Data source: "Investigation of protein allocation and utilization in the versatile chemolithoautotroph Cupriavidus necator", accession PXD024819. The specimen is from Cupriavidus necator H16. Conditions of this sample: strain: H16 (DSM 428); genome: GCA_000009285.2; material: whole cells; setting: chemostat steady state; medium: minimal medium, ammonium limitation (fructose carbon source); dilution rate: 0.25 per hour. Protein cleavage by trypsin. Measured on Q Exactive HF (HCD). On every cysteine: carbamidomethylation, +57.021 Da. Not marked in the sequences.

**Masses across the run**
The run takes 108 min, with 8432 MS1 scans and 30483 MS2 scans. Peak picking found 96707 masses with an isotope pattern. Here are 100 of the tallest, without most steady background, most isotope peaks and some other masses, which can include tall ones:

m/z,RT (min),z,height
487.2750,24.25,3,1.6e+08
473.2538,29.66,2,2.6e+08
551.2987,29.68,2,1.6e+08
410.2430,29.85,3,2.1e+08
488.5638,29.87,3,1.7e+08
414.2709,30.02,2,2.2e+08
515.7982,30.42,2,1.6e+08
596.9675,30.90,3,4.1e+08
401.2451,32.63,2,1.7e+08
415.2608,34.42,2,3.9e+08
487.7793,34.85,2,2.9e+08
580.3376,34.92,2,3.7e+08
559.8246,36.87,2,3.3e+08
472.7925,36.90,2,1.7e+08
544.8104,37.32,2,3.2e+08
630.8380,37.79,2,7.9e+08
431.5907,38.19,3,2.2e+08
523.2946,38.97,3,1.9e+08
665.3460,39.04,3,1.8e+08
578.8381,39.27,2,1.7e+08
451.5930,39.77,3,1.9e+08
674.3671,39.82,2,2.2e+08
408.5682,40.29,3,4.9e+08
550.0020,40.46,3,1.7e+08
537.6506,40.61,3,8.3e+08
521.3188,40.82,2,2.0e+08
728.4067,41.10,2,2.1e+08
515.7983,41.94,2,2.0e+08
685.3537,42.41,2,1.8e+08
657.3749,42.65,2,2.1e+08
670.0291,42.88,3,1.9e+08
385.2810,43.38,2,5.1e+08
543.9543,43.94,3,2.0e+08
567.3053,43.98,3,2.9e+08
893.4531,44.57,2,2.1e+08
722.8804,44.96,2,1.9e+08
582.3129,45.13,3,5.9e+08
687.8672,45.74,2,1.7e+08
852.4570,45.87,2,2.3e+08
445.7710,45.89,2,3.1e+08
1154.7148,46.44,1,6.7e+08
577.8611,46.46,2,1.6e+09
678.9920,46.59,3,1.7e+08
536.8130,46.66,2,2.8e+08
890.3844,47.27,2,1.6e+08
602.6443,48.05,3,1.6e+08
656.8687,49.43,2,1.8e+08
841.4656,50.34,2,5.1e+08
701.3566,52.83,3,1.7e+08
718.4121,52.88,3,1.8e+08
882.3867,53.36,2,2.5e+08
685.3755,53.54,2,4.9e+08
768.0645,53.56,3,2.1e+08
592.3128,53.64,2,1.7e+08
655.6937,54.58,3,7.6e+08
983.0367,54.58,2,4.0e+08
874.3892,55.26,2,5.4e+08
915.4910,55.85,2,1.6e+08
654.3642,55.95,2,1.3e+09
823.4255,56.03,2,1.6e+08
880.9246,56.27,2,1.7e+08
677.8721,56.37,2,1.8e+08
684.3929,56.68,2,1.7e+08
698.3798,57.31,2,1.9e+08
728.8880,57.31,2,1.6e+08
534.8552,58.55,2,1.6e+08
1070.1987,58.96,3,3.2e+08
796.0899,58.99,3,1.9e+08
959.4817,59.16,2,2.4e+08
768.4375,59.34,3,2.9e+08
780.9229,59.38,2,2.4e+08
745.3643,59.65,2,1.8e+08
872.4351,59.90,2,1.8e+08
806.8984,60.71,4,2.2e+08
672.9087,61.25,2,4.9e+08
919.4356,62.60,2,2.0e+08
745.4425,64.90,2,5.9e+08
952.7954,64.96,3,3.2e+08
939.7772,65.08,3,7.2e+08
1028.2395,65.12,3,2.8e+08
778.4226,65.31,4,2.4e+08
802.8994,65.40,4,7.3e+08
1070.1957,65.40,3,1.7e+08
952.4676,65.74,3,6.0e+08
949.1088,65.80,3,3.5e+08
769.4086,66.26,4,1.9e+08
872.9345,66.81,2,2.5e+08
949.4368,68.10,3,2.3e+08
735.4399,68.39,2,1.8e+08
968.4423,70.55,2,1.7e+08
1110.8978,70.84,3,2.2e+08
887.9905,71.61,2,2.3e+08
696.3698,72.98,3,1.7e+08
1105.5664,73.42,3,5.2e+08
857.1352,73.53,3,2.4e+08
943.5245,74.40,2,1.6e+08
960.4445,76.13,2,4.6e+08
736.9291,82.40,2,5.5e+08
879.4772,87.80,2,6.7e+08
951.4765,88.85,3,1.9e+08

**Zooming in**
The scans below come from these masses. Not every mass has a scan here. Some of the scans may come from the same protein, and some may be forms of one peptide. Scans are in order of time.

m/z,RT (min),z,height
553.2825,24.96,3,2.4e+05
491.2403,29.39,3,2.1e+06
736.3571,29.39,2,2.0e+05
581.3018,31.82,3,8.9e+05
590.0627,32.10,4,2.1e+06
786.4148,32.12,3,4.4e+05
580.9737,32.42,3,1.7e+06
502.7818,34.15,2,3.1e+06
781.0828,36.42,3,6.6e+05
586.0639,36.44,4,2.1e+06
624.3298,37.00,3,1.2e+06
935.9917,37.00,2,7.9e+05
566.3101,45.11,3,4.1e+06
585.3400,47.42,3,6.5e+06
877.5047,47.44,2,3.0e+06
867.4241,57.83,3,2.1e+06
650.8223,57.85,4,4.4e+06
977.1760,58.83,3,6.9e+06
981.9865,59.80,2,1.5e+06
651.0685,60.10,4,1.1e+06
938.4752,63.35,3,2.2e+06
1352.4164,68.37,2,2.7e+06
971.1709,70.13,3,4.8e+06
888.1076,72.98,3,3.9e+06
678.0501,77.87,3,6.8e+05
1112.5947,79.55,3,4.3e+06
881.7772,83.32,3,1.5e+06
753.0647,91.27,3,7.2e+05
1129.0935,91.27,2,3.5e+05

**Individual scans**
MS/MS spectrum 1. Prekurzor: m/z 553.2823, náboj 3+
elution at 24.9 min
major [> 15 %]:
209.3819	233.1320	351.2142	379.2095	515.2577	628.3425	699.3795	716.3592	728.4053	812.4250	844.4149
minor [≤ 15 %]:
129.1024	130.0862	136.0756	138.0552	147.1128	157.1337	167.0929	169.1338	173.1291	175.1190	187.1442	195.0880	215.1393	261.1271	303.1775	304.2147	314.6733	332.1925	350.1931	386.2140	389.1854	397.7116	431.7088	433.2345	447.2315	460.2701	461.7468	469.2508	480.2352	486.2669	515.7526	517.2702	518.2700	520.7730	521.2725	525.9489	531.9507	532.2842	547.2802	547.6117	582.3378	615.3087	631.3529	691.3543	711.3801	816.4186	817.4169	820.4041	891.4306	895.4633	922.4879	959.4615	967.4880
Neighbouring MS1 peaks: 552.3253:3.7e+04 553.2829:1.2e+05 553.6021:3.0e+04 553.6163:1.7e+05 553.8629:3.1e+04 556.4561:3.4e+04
Peptide candidates: {"RSAAEIAM[Oxidation]TELHAGGK": "99%"}
From: DNA gyrase subunit B (gyrB, Q0KFR6)
Matched peaks: 147.11 = y1, 332.19 = y4, 469.25 = y5, 582.34 = y6, 711.38 = y7, 812.43 = y8, 959.46 = y9, 480.24 = y9^2+, 515.75 = y10^2+, 386.21 = b4, 515.26 = b5, 628.34 = b6, 314.67 = b6^2+, 699.38 = b7, 350.19 = b7^2+, 129.10 = y1-H2O, 130.09 = y1-NH3, 397.71 = y8-H2O^2+, 895.46 = y9-CH4SO, 531.95 = parent-CH4SO^3+, 547.28 = parent-H2O^3+, 547.61 = parent-NH3^3+, 379.21 = LHAG internal, 532.28 = parent-CH4SO^3+ isotope

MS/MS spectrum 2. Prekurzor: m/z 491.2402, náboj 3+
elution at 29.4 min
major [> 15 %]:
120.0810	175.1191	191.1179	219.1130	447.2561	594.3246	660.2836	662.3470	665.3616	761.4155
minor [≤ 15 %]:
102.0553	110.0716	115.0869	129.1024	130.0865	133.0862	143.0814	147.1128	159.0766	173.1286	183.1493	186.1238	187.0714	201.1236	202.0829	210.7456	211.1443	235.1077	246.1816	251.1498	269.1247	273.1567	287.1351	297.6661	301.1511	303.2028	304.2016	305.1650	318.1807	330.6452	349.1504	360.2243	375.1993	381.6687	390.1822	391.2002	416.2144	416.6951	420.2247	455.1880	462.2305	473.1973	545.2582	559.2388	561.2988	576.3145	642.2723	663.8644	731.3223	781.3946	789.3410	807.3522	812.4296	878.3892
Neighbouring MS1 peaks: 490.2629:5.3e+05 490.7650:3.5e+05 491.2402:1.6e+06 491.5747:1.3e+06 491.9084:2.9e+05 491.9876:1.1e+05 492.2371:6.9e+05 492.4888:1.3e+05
Peptide candidates: {"TGKEEDFAFSGGVK": "99%"}
From: DNA gyrase subunit B (gyrB, Q0KFR6)
Matched peaks: 147.11 = y1, 246.18 = y2, 303.20 = y3, 360.22 = y4, 447.26 = y5, 594.32 = y6, 297.67 = y6^2+, 665.36 = y7, 812.43 = y8, 159.08 = b2, 416.21 = b4, 545.26 = b5, 660.28 = b6, 330.65 = b6^2+, 807.35 = b7, 878.39 = b8, 129.10 = y1-H2O, 130.09 = y1-NH3, 576.31 = y6-H2O, 642.27 = b6-H2O, 789.34 = b7-H2O, 186.12 = GK internal, 191.12 = FA-CO internal, 202.08 = SGG internal, 219.11 = FA internal, 235.11 = FS internal, 301.15 = SGGV internal, 349.15 = FSGG internal, 102.06 = immonium E, 120.08 = immonium F

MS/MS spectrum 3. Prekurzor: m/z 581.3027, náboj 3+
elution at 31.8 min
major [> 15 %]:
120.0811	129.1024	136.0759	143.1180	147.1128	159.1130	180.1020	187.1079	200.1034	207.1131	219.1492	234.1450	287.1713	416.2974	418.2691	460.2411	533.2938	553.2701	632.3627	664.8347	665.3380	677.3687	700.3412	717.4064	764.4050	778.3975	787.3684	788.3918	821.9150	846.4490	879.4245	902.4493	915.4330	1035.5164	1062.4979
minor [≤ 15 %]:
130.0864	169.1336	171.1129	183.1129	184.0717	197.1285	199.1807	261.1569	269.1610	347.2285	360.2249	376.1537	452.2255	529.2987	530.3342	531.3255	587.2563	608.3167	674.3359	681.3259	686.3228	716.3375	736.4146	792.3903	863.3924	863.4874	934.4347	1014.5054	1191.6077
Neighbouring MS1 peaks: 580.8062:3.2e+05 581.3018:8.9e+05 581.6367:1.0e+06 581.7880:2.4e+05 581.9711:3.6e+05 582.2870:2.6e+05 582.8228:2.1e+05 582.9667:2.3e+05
Peptide candidates: {"VSGGLHGVGVSCVN[Deamidated]ALSK": "99%"}
From: DNA gyrase subunit B (gyrB, Q0KFR6)
Matched peaks: 147.11 = y1, 234.15 = y2, 347.23 = y3, 418.27 = y4, 533.29 = y5, 632.36 = y6, 792.39 = y7, 879.42 = y8, 1035.52 = y10, 1191.61 = y12, 664.83 = y13^2+, 778.40 = y16^2+, 821.92 = y17^2+, 187.11 = b2, 608.32 = b7, 764.41 = b9, 129.10 = y1-H2O, 130.09 = y1-NH3, 159.11 = a2, 736.41 = a9, 665.34 = y13^2+ isotope

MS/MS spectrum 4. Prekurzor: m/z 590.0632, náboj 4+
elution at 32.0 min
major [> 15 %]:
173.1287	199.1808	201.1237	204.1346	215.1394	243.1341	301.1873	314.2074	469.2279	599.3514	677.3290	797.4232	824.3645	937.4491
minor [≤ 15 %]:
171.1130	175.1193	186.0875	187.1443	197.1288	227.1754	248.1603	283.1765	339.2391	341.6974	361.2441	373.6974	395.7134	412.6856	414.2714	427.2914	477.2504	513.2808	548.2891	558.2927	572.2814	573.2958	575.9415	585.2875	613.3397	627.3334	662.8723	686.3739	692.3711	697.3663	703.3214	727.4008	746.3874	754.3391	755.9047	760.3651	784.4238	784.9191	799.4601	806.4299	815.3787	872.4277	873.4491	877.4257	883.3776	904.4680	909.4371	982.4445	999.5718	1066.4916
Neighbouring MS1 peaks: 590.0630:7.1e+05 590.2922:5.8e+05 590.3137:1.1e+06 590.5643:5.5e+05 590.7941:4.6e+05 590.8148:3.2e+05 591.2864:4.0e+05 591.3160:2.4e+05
Peptide candidates: {"TVILIGHAGHPEVEGTM[Oxidation]GQIPGK": "99%"}
From: 4-hydroxy-3-methylbut-2-enyl diphosphate reductase (ispH, Q0JZ73)
Matched peaks: 204.13 = y2, 301.19 = y3, 414.27 = y4, 599.35 = y6, 746.39 = y7, 373.70 = y7^2+, 909.44 = y18^2+, 201.12 = b2, 314.21 = b3, 427.29 = b4, 999.57 = b10, 613.34 = b12^2+, 662.87 = b13^2+, 727.40 = b14^2+, 755.90 = b15^2+, 806.43 = b16^2+, 283.18 = y3-H2O, 341.70 = y7-CH4SO^2+, 797.42 = b16-H2O^2+, 173.13 = a2, 171.11 = IG internal, 186.09 = GQ internal, 199.18 = IL-CO internal, 227.18 = IL internal
Likely interfering peptide: LEIM[Oxidation]EACGIK, charge 2, m/z 590.29; its peaks: 243.13 = b2, 477.25 = y4, 548.29 = y5, 677.33 = y6, 824.36 = y7, 937.45 = y8, 1066.49 = y9

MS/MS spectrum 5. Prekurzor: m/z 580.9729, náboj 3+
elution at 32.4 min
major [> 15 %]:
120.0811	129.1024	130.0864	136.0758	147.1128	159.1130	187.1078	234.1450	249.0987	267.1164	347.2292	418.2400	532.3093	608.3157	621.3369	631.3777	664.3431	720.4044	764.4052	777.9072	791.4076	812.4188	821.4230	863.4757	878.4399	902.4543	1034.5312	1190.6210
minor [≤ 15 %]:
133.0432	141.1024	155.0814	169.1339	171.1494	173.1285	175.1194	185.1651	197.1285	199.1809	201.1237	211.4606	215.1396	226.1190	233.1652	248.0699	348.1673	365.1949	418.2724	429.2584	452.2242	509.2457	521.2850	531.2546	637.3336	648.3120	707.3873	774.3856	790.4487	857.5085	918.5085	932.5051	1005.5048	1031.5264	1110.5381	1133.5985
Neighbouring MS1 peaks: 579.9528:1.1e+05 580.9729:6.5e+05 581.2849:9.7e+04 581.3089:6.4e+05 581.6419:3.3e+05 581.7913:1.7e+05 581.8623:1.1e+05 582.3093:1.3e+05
Relative to scan 3, the neutral mass is about 0.99 Da lighter. Recurring here: scan 3's b2, b7, b9, y1, y2 and y3. Shifted by that mass: scan 3's y5 to 532.31, y6 to 631.38, y7 to 791.41, y8 to 878.44, y10 to 1034.53.
Peptide candidates: {"VSGGLHGVGVSCVNALSK": "99%"}
From: DNA gyrase subunit B (gyrB, Q0KFR6)
Matched peaks: 147.11 = y1, 234.15 = y2, 347.23 = y3, 532.31 = y5, 631.38 = y6, 791.41 = y7, 878.44 = y8, 1034.53 = y10, 1133.60 = y11, 1190.62 = y12, 664.34 = y13^2+, 777.91 = y16^2+, 821.42 = y17^2+, 187.11 = b2, 608.32 = b7, 707.39 = b8, 764.41 = b9, 863.48 = b10, 1110.54 = b12, 129.10 = y1-H2O, 130.09 = y1-NH3, 201.12 = y4-NH3^2+, 774.39 = y7-NH3, 812.42 = y17-H2O^2+, 226.12 = b3-H2O, 159.11 = a2, 248.07 = SC internal, 365.19 = GGLH internal, 133.04 = immonium C(cam)

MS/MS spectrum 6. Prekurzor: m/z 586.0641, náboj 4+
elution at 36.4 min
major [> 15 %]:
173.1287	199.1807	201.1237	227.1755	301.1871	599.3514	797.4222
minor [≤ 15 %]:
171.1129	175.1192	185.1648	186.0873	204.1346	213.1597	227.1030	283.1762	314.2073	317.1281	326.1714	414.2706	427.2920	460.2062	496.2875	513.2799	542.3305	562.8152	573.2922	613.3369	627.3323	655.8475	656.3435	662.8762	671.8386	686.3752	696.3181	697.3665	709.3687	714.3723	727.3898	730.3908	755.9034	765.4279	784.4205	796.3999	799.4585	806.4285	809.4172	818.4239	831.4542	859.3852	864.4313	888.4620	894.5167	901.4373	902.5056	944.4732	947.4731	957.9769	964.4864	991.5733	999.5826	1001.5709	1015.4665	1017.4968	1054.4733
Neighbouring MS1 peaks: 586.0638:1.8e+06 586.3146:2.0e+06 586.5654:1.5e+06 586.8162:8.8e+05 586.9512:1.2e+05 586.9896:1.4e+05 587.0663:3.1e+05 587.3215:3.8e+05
Compared with scan 4, the neutral mass is about 16.00 Da lighter. Shared peaks include scan 4's b13^2+, b14^2+, b15^2+, b16^2+, y2, y3, y4 and y6. Shifted by that mass, divided by the ion's charge: scan 4's y7 to 730.39, y18^2+ to 901.44.
Peptide candidates: {"TVILIGHAGHPEVEGTMGQIPGK": "99%"}
From: 4-hydroxy-3-methylbut-2-enyl diphosphate reductase (ispH, Q0JZ73)
Matched peaks: 204.13 = y2, 301.19 = y3, 414.27 = y4, 542.33 = y5, 599.35 = y6, 730.39 = y7, 888.46 = y9, 1017.50 = y10, 671.84 = y13^2+, 901.44 = y18^2+, 957.98 = y19^2+, 714.37 = y21^3+, 201.12 = b2, 314.21 = b3, 427.29 = b4, 999.58 = b10, 613.34 = b12^2+, 662.88 = b13^2+, 727.39 = b14^2+, 755.90 = b15^2+, 806.43 = b16^2+, 964.49 = b19^2+, 283.18 = y3-H2O, 797.42 = b16-H2O^2+, 173.13 = a2, 171.11 = IG internal, 185.16 = VI-CO internal, 186.09 = GQ internal, 199.18 = IL-CO internal, 213.16 = VI internal, 227.10 = PE internal, 227.18 = IL internal, 317.13 = MGQ internal, 326.17 = PEV internal

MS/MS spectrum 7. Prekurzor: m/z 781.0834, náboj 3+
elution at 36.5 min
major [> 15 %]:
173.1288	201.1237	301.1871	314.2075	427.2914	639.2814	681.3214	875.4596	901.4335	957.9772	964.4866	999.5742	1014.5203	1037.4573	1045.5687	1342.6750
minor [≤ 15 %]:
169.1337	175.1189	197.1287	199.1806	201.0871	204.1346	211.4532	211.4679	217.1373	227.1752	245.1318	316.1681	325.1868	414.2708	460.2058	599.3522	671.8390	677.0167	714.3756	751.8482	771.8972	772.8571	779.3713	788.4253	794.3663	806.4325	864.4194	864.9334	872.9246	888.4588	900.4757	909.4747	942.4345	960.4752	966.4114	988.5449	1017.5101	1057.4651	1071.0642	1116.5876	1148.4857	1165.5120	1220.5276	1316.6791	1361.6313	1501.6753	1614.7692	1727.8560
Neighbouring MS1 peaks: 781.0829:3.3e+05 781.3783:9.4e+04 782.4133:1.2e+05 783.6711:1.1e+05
Same neutral mass as scan 6, in a different charge state and at about the same time. Shared peaks include scan 6's y4, y6, y9, y10, y13^2+, y18^2+, y19^2+ and y21^3+.
Peptide candidates: {"TVILIGHAGHPEVEGTMGQIPGK": "99%"}
From: 4-hydroxy-3-methylbut-2-enyl diphosphate reductase (ispH, Q0JZ73)
Matched peaks: 204.13 = y2, 301.19 = y3, 414.27 = y4, 599.35 = y6, 888.46 = y9, 1017.51 = y10, 1342.68 = y13, 671.84 = y13^2+, 872.92 = y17^2+, 901.43 = y18^2+, 957.98 = y19^2+, 1014.52 = y20^2+, 1071.06 = y21^2+, 714.38 = y21^3+, 201.12 = b2, 314.21 = b3, 427.29 = b4, 999.57 = b10, 806.43 = b16^2+, 964.49 = b19^2+, 864.42 = y17-NH3^2+, 173.13 = a2, 199.18 = IL-CO internal, 227.18 = IL internal

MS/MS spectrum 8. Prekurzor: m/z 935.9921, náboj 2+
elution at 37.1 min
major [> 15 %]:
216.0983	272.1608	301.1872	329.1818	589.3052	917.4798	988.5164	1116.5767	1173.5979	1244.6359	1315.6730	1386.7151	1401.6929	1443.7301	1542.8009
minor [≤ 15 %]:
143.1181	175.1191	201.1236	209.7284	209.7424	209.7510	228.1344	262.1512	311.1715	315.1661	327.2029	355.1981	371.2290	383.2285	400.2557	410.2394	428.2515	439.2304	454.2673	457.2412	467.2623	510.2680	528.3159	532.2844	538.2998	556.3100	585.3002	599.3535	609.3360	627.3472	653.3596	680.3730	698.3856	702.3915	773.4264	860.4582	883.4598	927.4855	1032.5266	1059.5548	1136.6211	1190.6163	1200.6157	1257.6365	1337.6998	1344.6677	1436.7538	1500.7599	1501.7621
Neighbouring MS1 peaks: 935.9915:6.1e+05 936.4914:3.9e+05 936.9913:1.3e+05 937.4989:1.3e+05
Peptide candidates: {"TGGIVGAAAGGAAGSALGGNVSR": "99%"}
From: Glycine zipper domain-containing protein (H16_B2026, Q0JZL6)
Matched peaks: 175.12 = y1, 262.15 = y2, 532.28 = y5, 589.31 = y6, 702.39 = y7, 773.43 = y8, 860.46 = y9, 917.48 = y10, 988.52 = y11, 1059.55 = y12, 1116.58 = y13, 1173.60 = y14, 1244.64 = y15, 1315.67 = y16, 1386.72 = y17, 1443.73 = y18, 1542.80 = y19, 216.10 = b3, 329.18 = b4, 428.25 = b5, 556.31 = b7, 627.35 = b8, 698.39 = b9, 883.46 = b12, 311.17 = b4-H2O, 410.24 = b5-H2O, 467.26 = b6-H2O, 538.30 = b7-H2O, 609.34 = b8-H2O, 680.37 = b9-H2O, 301.19 = a4, 400.26 = a5, 528.32 = a7, 599.35 = a8, 927.49 = parent-NH3^2+, 228.13 = GGI internal, 272.16 = SAL internal, 327.20 = GGIV internal

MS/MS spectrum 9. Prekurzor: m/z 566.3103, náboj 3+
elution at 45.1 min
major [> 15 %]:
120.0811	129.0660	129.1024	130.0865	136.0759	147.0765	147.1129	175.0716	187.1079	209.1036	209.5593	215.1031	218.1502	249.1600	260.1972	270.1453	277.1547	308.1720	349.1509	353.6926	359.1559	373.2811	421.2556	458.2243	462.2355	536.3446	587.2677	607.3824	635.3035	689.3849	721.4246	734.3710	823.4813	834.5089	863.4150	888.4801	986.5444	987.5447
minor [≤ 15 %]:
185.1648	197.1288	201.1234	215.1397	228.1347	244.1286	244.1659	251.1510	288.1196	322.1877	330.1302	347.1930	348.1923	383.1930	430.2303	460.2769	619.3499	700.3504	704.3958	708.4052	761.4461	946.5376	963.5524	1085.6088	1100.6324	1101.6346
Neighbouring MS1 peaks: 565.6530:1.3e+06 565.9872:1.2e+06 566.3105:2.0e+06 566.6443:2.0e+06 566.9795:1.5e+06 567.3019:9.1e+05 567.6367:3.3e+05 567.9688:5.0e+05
Peptide candidates: {"YIKDDVELNAYLLK": "99%"}
From: DNA gyrase subunit B (gyrB, Q0KFR6)
Matched peaks: 147.11 = y1, 260.20 = y2, 373.28 = y3, 536.34 = y4, 607.38 = y5, 721.42 = y6, 834.51 = y7, 963.55 = y8, 277.15 = b2, 635.30 = b5, 734.37 = b6, 863.42 = b7, 129.10 = y1-H2O, 130.09 = y1-NH3, 704.40 = y6-NH3, 249.16 = a2, 187.11 = DV-CO internal, 215.10 = DV internal, 228.13 = LN internal, 244.13 = KD internal, 330.13 = DDV internal, 348.19 = AYL internal, 349.15 = NAY internal, 359.16 = KDD internal, 458.22 = KDDV internal, 462.24 = LNAY internal, 136.08 = immonium Y
Likely interfering peptide: SSLVAHLVAQTQLEAK, charge 3, m/z 565.65; its peaks: 175.07 = b2, 218.15 = y2, 347.19 = y3, 460.28 = y4, 689.38 = y6, 708.41 = b7, 888.48 = y8, 987.54 = y9, 1100.63 = y10

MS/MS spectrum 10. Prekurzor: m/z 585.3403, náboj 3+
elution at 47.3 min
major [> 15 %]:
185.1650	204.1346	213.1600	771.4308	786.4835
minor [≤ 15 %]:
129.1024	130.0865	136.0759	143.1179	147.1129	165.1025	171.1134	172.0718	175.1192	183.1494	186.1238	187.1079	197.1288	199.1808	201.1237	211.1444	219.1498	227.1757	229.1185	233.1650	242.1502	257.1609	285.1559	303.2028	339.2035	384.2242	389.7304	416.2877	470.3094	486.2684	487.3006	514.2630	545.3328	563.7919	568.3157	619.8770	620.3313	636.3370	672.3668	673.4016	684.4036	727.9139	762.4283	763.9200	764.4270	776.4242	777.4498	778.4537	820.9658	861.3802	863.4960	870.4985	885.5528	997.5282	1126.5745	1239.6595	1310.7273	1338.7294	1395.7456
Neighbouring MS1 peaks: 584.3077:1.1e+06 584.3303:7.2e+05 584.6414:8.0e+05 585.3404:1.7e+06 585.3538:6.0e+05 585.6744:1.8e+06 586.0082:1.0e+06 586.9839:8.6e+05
Peptide candidates: {"LVSSEVRLPVEELVGK": "98%"}
From: DNA gyrase subunit B (gyrB, Q0KFR6)
Matched peaks: 147.11 = y1, 204.13 = y2, 303.20 = y3, 416.29 = y4, 545.33 = y5, 870.50 = y8, 619.88 = y11^2+, 684.40 = y12^2+, 727.91 = y13^2+, 820.97 = y15^2+, 213.16 = b2, 771.43 = b7, 1338.73 = b12, 129.10 = y1-H2O, 130.09 = y1-NH3, 186.12 = y2-H2O, 187.11 = y2-NH3, 762.43 = y14-H2O^2+, 185.17 = a2, 1310.73 = a12, 183.15 = LP-CO internal, 197.13 = PV internal, 201.12 = EV-CO internal, 211.14 = LP internal, 229.12 = EV internal
Likely interfering peptide: GNLVISVAAGIR, charge 2, m/z 585.35; its peaks: 172.07 = b2, 175.12 = y1, 285.16 = b3, 384.22 = b4, 487.30 = y5, 673.40 = y7, 786.48 = y8, 885.55 = y9

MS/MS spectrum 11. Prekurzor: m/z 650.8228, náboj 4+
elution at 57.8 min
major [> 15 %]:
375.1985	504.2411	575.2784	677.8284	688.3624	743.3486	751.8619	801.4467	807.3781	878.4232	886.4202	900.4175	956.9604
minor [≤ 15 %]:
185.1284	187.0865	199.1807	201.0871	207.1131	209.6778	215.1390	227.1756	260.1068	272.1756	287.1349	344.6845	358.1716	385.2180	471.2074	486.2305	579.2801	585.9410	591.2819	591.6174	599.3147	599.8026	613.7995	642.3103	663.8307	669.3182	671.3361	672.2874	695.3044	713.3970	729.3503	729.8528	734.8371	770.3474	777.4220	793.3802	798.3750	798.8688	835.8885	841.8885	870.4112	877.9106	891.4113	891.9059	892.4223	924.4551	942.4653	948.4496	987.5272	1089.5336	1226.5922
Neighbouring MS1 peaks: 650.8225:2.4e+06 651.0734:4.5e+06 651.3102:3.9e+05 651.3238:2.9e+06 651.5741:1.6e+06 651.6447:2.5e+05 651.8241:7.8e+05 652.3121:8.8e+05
Peptide candidates: {"LRDQTVNDFHGAMQWLLAEAER": "99%"}
From: DNA gyrase subunit B (gyrB, Q0KFR6)
Matched peaks: 375.20 = y3, 504.24 = y4, 575.28 = y5, 688.36 = y6, 344.68 = y6^2+, 801.45 = y7, 987.53 = y8, 385.22 = b3, 713.40 = b6, 942.47 = b8, 1089.53 = b9, 1226.59 = b10, 613.80 = b10^2+, 642.31 = b11^2+, 677.83 = b12^2+, 743.35 = b13^2+, 807.38 = b14^2+, 900.42 = b15^2+, 956.96 = b16^2+, 287.13 = y2-NH3, 358.17 = y3-NH3, 486.23 = y4-H2O, 671.34 = y6-NH3, 878.42 = y15-H2O^2+, 924.46 = b8-H2O, 669.32 = b12-NH3^2+, 734.84 = b13-NH3^2+, 798.38 = b14-H2O^2+, 798.87 = b14-NH3^2+, 891.41 = b15-H2O^2+, 891.91 = b15-NH3^2+, 948.45 = b16-NH3^2+, 185.13 = LA internal, 199.18 = LL-CO internal, 201.09 = AE internal, 227.18 = LL internal, 260.11 = MQ internal

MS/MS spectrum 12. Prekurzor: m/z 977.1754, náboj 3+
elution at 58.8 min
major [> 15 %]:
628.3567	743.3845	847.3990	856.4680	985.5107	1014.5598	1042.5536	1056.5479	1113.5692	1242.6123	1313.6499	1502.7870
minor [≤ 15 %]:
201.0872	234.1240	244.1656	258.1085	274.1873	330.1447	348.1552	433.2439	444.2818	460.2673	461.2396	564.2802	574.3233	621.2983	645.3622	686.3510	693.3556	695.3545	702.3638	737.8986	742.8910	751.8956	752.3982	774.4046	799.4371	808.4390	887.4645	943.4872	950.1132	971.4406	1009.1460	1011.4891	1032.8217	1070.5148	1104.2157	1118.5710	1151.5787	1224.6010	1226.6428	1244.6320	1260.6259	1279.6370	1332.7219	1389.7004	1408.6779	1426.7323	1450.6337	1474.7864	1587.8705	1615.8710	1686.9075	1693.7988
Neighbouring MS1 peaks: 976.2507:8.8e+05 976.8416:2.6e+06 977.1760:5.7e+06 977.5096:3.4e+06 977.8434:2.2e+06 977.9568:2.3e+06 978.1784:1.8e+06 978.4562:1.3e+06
Peptide candidates: {"LREIGTESGVPSYLIAEGAELDPAWVR picked at isotope +1": "99%"}
From: 4-hydroxy-3-methylbut-2-enyl diphosphate reductase (ispH, Q0JZ73)
Matched peaks: 274.19 = y2, 460.27 = y3, 628.36 = y5, 743.38 = y6, 856.47 = y7, 985.51 = y8, 1056.55 = y9, 1113.57 = y10, 1242.61 = y11, 1313.65 = y12, 1426.73 = y13, 799.44 = b7, 943.49 = b9, 1042.55 = b10, 1226.64 = b12, 1389.70 = b13, 695.35 = b13^2+, 1502.79 = b14, 751.90 = b14^2+, 1615.87 = b15, 808.44 = b15^2+, 1686.91 = b16, 1224.60 = y11-H2O, 686.35 = b13-H2O^2+, 742.89 = b14-H2O^2+, 1014.56 = a10, 1474.79 = a14, 1587.87 = a15, 201.09 = AE internal, 258.11 = AEG internal, 330.14 = PSY-H2O internal, 348.16 = PSY internal, 461.24 = PSYL internal, 574.32 = PSYLI internal, 645.36 = PSYLIA internal, 752.40 = b14^2+ isotope

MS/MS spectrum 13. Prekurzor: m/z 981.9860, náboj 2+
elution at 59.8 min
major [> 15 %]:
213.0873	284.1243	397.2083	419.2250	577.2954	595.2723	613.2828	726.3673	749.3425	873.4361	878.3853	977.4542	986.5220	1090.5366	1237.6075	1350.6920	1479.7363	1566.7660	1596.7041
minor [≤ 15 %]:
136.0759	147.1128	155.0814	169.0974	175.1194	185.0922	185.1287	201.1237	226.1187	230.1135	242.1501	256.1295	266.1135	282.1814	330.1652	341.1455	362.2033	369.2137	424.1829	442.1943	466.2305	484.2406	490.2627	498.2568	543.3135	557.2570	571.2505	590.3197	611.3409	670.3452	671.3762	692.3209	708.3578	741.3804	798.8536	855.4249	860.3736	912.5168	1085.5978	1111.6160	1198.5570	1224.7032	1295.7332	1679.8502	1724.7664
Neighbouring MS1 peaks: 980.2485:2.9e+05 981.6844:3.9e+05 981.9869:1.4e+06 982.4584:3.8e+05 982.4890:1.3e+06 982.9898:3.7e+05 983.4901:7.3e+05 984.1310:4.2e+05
Peptide candidates: {"DPALSELFLVEGDSAGGSAK": "99%"}
From: DNA gyrase subunit B (gyrB, Q0KFR6)
Matched peaks: 147.11 = y1, 362.20 = y4, 419.23 = y5, 490.26 = y6, 577.30 = y7, 692.32 = y8, 749.34 = y9, 878.39 = y10, 977.45 = y11, 1090.54 = y12, 1237.61 = y13, 1350.69 = y14, 1479.74 = y15, 1566.77 = y16, 1679.85 = y17, 213.09 = b2, 284.12 = b3, 397.21 = b4, 484.24 = b5, 613.28 = b6, 726.37 = b7, 873.44 = b8, 986.52 = b9, 1085.60 = b10, 201.12 = y2-NH3, 860.37 = y10-H2O, 266.11 = b3-H2O, 466.23 = b5-H2O, 595.27 = b6-H2O, 708.36 = b7-H2O, 855.42 = b8-H2O, 185.09 = a2, 256.13 = a3, 369.21 = a4, 169.10 = PA internal, 185.13 = AL internal, 282.18 = PAL internal, 330.17 = LSE internal, 498.26 = PALSE internal, 611.34 = PALSEL internal

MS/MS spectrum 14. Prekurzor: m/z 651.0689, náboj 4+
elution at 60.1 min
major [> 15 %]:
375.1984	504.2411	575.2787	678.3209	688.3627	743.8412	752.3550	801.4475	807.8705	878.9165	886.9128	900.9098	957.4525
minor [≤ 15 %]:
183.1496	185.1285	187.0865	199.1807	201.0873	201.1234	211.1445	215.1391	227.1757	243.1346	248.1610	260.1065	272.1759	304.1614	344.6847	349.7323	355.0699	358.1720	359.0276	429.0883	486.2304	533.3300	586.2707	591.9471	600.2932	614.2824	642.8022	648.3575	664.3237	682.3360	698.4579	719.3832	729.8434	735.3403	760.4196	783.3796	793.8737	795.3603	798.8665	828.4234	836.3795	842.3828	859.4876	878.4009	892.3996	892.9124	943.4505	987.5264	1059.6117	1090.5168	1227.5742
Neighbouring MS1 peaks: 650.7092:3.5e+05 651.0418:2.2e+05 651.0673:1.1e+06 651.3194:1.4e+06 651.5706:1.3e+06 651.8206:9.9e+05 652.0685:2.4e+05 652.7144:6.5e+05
Against scan 11, this peptide measures about 0.98 Da heavier. Shared peaks include that scan's y3, y4, y5, y6, y6^2+, y7 and y8. Moved by the same mass, divided by the ion's charge: scan 11's b8 to 943.45, b9 to 1090.52, b10 to 1227.57, b11^2+ to 642.80, b12^2+ to 678.32.
Peptide candidates: {"LRDQTVN[Deamidated]DFHGAMQWLLAEAER": "90%"}
From: DNA gyrase subunit B (gyrB, Q0KFR6)
Matched peaks: 304.16 = y2, 375.20 = y3, 504.24 = y4, 575.28 = y5, 688.36 = y6, 344.68 = y6^2+, 801.45 = y7, 987.53 = y8, 591.95 = y15^3+, 828.42 = b7, 943.45 = b8, 1090.52 = b9, 1227.57 = b10, 642.80 = b11^2+, 678.32 = b12^2+, 743.84 = b13^2+, 807.87 = b14^2+, 900.91 = b15^2+, 957.45 = b16^2+, 358.17 = y3-NH3, 486.23 = y4-H2O, 878.92 = y15-NH3^2+, 798.87 = b14-H2O^2+, 892.40 = b15-NH3^2+, 185.13 = LA internal, 199.18 = LL-CO internal, 201.09 = AE internal, 201.12 = TV internal, 227.18 = LL internal, 260.11 = MQ internal

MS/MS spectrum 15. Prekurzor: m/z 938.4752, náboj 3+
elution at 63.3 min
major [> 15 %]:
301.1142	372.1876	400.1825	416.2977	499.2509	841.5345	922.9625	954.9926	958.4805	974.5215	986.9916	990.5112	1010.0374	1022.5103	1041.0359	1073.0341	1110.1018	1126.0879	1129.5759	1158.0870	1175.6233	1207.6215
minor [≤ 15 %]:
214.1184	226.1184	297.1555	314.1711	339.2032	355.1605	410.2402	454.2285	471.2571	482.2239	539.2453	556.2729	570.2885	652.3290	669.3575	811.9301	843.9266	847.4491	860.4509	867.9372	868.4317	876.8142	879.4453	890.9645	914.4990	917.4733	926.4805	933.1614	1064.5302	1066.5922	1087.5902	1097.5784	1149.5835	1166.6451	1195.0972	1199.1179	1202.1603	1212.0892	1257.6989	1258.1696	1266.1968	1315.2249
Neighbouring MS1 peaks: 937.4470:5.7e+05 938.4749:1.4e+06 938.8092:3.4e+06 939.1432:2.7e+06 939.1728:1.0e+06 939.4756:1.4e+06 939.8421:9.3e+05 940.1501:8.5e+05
Peptide candidates: {"DANVVGITAGASAPEEM[Oxidation]VEDVINALRR": "90%"}
From: 4-hydroxy-3-methylbut-2-enyl diphosphate reductase (ispH, Q0JZ73)
Matched peaks: 841.53 = y7, 843.93 = y14^2+, 879.45 = y15^2+, 922.96 = y16^2+, 958.48 = y17^2+, 986.99 = y18^2+, 1022.51 = y19^2+, 1073.03 = y20^2+, 1129.58 = y21^2+, 1158.09 = y22^2+, 1207.62 = y23^2+, 301.11 = b3, 400.18 = b4, 499.25 = b5, 556.27 = b6, 669.36 = b7, 811.93 = y14-CH4SO^2+, 847.45 = y15-CH4SO^2+, 890.96 = y16-CH4SO^2+, 926.48 = y17-CH4SO^2+, 954.99 = y18-CH4SO^2+, 990.51 = y19-CH4SO^2+, 1041.04 = y20-CH4SO^2+, 1064.53 = y20-NH3^2+, 1097.58 = y21-CH4SO^2+, 1126.09 = y22-CH4SO^2+, 1149.58 = y22-NH3^2+, 1175.62 = y23-CH4SO^2+, 1199.12 = y23-NH3^2+, 482.22 = b5-NH3, 539.25 = b6-NH3, 652.33 = b7-NH3, 372.19 = a4, 471.26 = a5, 214.12 = NV internal

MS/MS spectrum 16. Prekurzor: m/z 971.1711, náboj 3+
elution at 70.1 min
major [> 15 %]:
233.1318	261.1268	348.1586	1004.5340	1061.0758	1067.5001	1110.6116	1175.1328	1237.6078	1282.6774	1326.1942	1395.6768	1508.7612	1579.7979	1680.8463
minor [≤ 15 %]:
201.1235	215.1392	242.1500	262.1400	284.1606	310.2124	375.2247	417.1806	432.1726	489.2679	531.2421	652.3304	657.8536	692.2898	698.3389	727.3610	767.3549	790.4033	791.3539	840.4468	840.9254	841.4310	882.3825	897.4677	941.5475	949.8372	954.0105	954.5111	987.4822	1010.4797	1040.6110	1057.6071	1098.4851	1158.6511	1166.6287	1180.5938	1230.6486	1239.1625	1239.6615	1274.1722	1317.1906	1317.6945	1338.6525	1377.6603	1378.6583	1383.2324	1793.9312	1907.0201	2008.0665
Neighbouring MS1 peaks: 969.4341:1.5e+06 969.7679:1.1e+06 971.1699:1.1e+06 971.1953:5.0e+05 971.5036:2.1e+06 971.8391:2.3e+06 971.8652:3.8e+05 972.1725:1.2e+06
Peptide candidates: {"M[Oxidation]LSSQEVLTLITALGTGIGKDDYNLDK": "99%"}
From: DNA gyrase subunit B (gyrB, Q0KFR6)
Matched peaks: 262.14 = y2, 375.22 = y3, 489.27 = y4, 652.33 = y5, 767.35 = y6, 882.38 = y7, 1010.48 = y8, 1067.50 = y9, 1180.59 = y10, 1237.61 = y11, 1338.65 = y12, 1395.68 = y13, 698.34 = y13^2+, 1508.76 = y14, 1579.80 = y15, 790.40 = y15^2+, 1680.85 = y16, 840.93 = y16^2+, 1793.93 = y17, 897.47 = y17^2+, 1907.02 = y18, 954.01 = y18^2+, 2008.07 = y19, 1004.53 = y19^2+, 1061.08 = y20^2+, 1110.61 = y21^2+, 1175.13 = y22^2+, 1239.16 = y23^2+, 1282.68 = y24^2+, 1326.19 = y25^2+, 261.13 = b2, 348.16 = b3, 692.29 = b6, 791.35 = b7, 1377.66 = y13-H2O, 1378.66 = y13-NH3, 1166.63 = y22-NH3^2+, 1230.65 = y23-NH3^2+, 1274.17 = y24-NH3^2+, 284.16 = b3-CH4SO, 417.18 = b4-H2O, 727.36 = b7-CH4SO, 840.45 = b8-CH4SO, 987.48 = b9-H2O, 233.13 = a2, 949.84 = parent-CH4SO^3+, 201.12 = LS internal, 215.14 = LT internal, 242.15 = ALG internal, 432.17 = SSQE internal, 841.43 = y16^2+ isotope, 954.51 = y18^2+ isotope, 1239.66 = y23^2+ isotope

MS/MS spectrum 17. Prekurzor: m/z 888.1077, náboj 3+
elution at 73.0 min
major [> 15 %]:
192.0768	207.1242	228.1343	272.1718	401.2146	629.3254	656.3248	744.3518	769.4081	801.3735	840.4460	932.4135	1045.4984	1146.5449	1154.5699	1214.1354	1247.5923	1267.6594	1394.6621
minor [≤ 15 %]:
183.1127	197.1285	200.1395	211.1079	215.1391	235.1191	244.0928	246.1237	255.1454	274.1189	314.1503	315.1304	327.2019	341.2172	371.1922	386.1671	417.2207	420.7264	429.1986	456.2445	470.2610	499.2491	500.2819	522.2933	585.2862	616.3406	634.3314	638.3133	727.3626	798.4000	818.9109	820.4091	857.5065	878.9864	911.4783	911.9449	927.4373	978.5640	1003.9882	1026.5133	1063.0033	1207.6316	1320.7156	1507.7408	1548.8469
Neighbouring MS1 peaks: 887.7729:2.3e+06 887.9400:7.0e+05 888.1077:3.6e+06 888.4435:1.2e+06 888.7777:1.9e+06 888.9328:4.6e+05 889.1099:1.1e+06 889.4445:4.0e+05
Peptide candidates: {"VQIEDAIAADQIFTTLMGDEVEPR picked at isotope +1": "99%"}
From: DNA gyrase subunit B (gyrB, Q0KFR6)
Matched peaks: 272.17 = y2, 401.21 = y3, 500.28 = y4, 629.33 = y5, 744.35 = y6, 801.37 = y7, 932.41 = y8, 1045.50 = y9, 1146.54 = y10, 1247.59 = y11, 1394.66 = y12, 1507.74 = y13, 228.13 = b2, 341.22 = b3, 470.26 = b4, 585.29 = b5, 656.32 = b6, 769.41 = b7, 840.45 = b8, 911.48 = b9, 1026.51 = b10, 1154.57 = b11, 1267.66 = b12, 255.15 = y2-NH3, 211.11 = b2-NH3, 638.31 = b6-H2O, 200.14 = a2, 197.13 = TL-H2O internal, 215.14 = TL internal, 244.09 = DQ internal, 315.13 = ADQ internal, 327.20 = AIAA internal, 371.19 = QIE internal, 386.17 = AADQ internal, 429.20 = IEDA internal

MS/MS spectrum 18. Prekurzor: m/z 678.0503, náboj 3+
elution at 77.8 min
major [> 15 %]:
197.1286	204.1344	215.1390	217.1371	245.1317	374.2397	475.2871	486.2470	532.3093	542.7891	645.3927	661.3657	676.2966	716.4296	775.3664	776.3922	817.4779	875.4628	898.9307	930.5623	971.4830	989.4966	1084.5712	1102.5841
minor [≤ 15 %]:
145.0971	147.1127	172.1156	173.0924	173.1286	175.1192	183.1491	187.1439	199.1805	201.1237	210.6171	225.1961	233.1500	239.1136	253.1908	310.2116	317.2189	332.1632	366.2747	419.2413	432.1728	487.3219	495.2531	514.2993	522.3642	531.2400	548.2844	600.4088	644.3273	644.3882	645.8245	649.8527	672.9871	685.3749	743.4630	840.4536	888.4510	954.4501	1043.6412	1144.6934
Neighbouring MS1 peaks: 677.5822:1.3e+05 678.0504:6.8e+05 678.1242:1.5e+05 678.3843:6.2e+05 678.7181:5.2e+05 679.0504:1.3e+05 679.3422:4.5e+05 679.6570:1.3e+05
Peptide candidates: {"MLSSQEVLTLITALGTGIGK": "99%"}
From: DNA gyrase subunit B (gyrB, Q0KFR6)
Matched peaks: 147.11 = y1, 204.13 = y2, 317.22 = y3, 374.24 = y4, 475.29 = y5, 532.31 = y6, 645.39 = y7, 716.43 = y8, 817.48 = y9, 930.56 = y10, 1043.64 = y11, 1144.69 = y12, 245.13 = b2, 332.16 = b3, 676.30 = b6, 775.37 = b7, 888.45 = b8, 989.50 = b9, 1102.58 = b10, 514.30 = y6-H2O, 971.48 = b9-H2O, 1084.57 = b10-H2O, 217.14 = a2, 145.10 = TA-CO internal, 173.09 = TA internal, 173.13 = LS-CO internal, 187.14 = LT-CO internal, 197.13 = LT-H2O internal, 201.12 = LS internal, 215.14 = LT internal, 432.17 = SSQE internal

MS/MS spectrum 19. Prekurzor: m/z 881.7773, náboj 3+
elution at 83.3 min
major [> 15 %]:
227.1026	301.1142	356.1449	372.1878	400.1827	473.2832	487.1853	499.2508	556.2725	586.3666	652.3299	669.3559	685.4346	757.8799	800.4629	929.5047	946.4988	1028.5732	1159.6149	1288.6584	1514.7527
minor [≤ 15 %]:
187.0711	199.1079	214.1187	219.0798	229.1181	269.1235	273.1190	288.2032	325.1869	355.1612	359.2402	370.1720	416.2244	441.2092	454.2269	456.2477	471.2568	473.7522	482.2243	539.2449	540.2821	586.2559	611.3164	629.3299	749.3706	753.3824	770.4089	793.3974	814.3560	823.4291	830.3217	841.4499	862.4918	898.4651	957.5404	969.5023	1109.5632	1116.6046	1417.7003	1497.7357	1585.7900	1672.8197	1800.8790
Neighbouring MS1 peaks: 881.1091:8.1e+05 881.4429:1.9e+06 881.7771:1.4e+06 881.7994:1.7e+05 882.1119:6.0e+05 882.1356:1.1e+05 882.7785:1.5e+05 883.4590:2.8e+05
Peptide candidates: {"DANVVGITAGASAPEEMVEDVINALR picked at isotope +2": "99%"}
From: 4-hydroxy-3-methylbut-2-enyl diphosphate reductase (ispH, Q0JZ73)
Matched peaks: 288.20 = y2, 359.24 = y3, 473.28 = y4, 586.37 = y5, 685.43 = y6, 800.46 = y7, 929.50 = y8, 1028.57 = y9, 1159.61 = y10, 1288.66 = y11, 1417.70 = y12, 1514.75 = y13, 757.88 = y13^2+, 1585.79 = y14, 793.40 = y14^2+, 1672.82 = y15, 1800.88 = y17, 187.07 = b2, 301.11 = b3, 400.18 = b4, 499.25 = b5, 556.27 = b6, 669.36 = b7, 770.41 = b8, 898.47 = b10, 969.50 = b11, 1497.74 = y13-NH3, 749.37 = y13-NH3^2+, 482.22 = b5-NH3, 539.24 = b6-NH3, 652.33 = b7-NH3, 753.38 = b8-NH3, 823.43 = b9-H2O, 1109.56 = b13-H2O, 273.12 = a3, 372.19 = a4, 471.26 = a5, 199.11 = PE-CO internal, 214.12 = NV internal, 227.10 = PE internal, 229.12 = VE internal, 356.14 = PEE internal, 487.19 = PEEM internal, 586.26 = PEEMV internal

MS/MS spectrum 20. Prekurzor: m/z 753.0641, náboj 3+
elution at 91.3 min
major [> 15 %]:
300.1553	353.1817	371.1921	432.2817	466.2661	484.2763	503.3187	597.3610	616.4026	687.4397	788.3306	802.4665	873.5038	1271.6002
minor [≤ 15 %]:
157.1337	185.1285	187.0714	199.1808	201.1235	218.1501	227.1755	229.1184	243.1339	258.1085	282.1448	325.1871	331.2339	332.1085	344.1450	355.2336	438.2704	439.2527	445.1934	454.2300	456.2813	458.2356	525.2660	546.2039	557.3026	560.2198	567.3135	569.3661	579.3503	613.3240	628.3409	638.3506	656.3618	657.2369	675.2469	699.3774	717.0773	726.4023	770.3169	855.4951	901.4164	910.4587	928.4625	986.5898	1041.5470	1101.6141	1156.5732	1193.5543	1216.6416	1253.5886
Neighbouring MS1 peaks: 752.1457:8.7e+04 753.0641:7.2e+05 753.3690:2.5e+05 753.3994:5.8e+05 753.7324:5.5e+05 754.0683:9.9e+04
Peptide candidates: {"EGLALIESDLDDIADALATLAK": "99%"}
From: 3-Carboxy-cis,cis-muconate cyclo-isomerase (pcaB2, Q0K907)
Matched peaks: 218.15 = y2, 331.23 = y3, 432.28 = y4, 503.32 = y5, 616.40 = y6, 687.44 = y7, 802.47 = y8, 873.50 = y9, 986.59 = y10, 1101.61 = y11, 1216.64 = y12, 187.07 = b2, 300.16 = b3, 371.19 = b4, 484.28 = b5, 597.36 = b6, 726.40 = b7, 928.46 = b9, 1041.55 = b10, 1156.57 = b11, 1271.60 = b12, 201.12 = y2-NH3, 855.50 = y9-H2O, 656.36 = y13-H2O^2+, 282.14 = b3-H2O, 353.18 = b4-H2O, 466.27 = b5-H2O, 579.35 = b6-H2O, 910.46 = b9-H2O, 1253.59 = b12-H2O, 456.28 = a5, 569.37 = a6, 157.13 = LA-CO internal, 185.13 = LA internal, 199.18 = LI-CO internal, 227.18 = LI internal, 229.12 = DL internal, 243.13 = IE internal, 258.11 = ADA internal, 332.11 = ESD internal, 344.15 = DLD internal, 355.23 = GLAL internal, 445.19 = IESD internal

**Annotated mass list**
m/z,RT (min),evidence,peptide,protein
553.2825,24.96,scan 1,RSAAEIAM[Oxidation]TELHAGGK,gyrB
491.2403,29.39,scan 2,TGKEEDFAFSGGVK,gyrB
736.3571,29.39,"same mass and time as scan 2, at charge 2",TGKEEDFAFSGGVK,gyrB
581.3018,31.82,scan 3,VSGGLHGVGVSCVN[Deamidated]ALSK,gyrB
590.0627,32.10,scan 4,TVILIGHAGHPEVEGTM[Oxidation]GQIPGK,ispH
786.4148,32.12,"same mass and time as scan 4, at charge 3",TVILIGHAGHPEVEGTM[Oxidation]GQIPGK,ispH
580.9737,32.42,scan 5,VSGGLHGVGVSCVNALSK,gyrB
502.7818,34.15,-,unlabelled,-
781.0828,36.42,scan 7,TVILIGHAGHPEVEGTMGQIPGK,ispH
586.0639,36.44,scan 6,TVILIGHAGHPEVEGTMGQIPGK,ispH
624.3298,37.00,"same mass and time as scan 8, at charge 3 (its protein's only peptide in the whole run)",TGGIVGAAAGGAAGSALGGNVSR,Glycine zipper domain-containing protein (Q0JZL6) (rests on one peptide)
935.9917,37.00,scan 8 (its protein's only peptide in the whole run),TGGIVGAAAGGAAGSALGGNVSR,Glycine zipper domain-containing protein (Q0JZL6) (rests on one peptide)
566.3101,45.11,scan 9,YIKDDVELNAYLLK,gyrB
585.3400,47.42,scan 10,LVSSEVRLPVEELVGK,gyrB
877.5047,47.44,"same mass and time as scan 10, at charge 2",LVSSEVRLPVEELVGK,gyrB
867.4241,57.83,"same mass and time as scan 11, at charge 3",LRDQTVNDFHGAMQWLLAEAER,gyrB
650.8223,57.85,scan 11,LRDQTVNDFHGAMQWLLAEAER,gyrB
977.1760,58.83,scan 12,LREIGTESGVPSYLIAEGAELDPAWVR picked at isotope +1,ispH
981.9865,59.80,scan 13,DPALSELFLVEGDSAGGSAK,gyrB
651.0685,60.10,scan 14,LRDQTVN[Deamidated]DFHGAMQWLLAEAER,gyrB
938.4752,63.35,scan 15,DANVVGITAGASAPEEM[Oxidation]VEDVINALRR,ispH
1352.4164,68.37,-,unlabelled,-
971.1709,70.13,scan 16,M[Oxidation]LSSQEVLTLITALGTGIGKDDYNLDK,gyrB
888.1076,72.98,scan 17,VQIEDAIAADQIFTTLMGDEVEPR picked at isotope +1,gyrB
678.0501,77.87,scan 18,MLSSQEVLTLITALGTGIGK,gyrB
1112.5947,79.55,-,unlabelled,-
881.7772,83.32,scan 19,DANVVGITAGASAPEEMVEDVINALR picked at isotope +2,ispH
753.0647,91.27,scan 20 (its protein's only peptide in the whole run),EGLALIESDLDDIADALATLAK,pcaB2 (rests on one peptide)
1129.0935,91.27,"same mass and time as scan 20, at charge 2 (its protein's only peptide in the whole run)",EGLALIESDLDDIADALATLAK,pcaB2 (rests on one peptide)

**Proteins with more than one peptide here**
- Scans 1, 2, 3, 5, 9, 10, 11, 13, 14, 16, 17 and 18: 10 peptides of DNA gyrase subunit B (gyrB, Q0KFR6). These scans cover residues 100-115, 123-140, 238-251, 368-383, 442-461, 489-515, 573-586, 748-769 and 802-825 of its 841 residues.
- Scans 4, 6, 7, 12, 15 and 19: 4 peptides of 4-hydroxy-3-methylbut-2-enyl diphosphate reductase (ispH, Q0JZ73). These scans cover residues 115-137 and 228-281 of its 337 residues.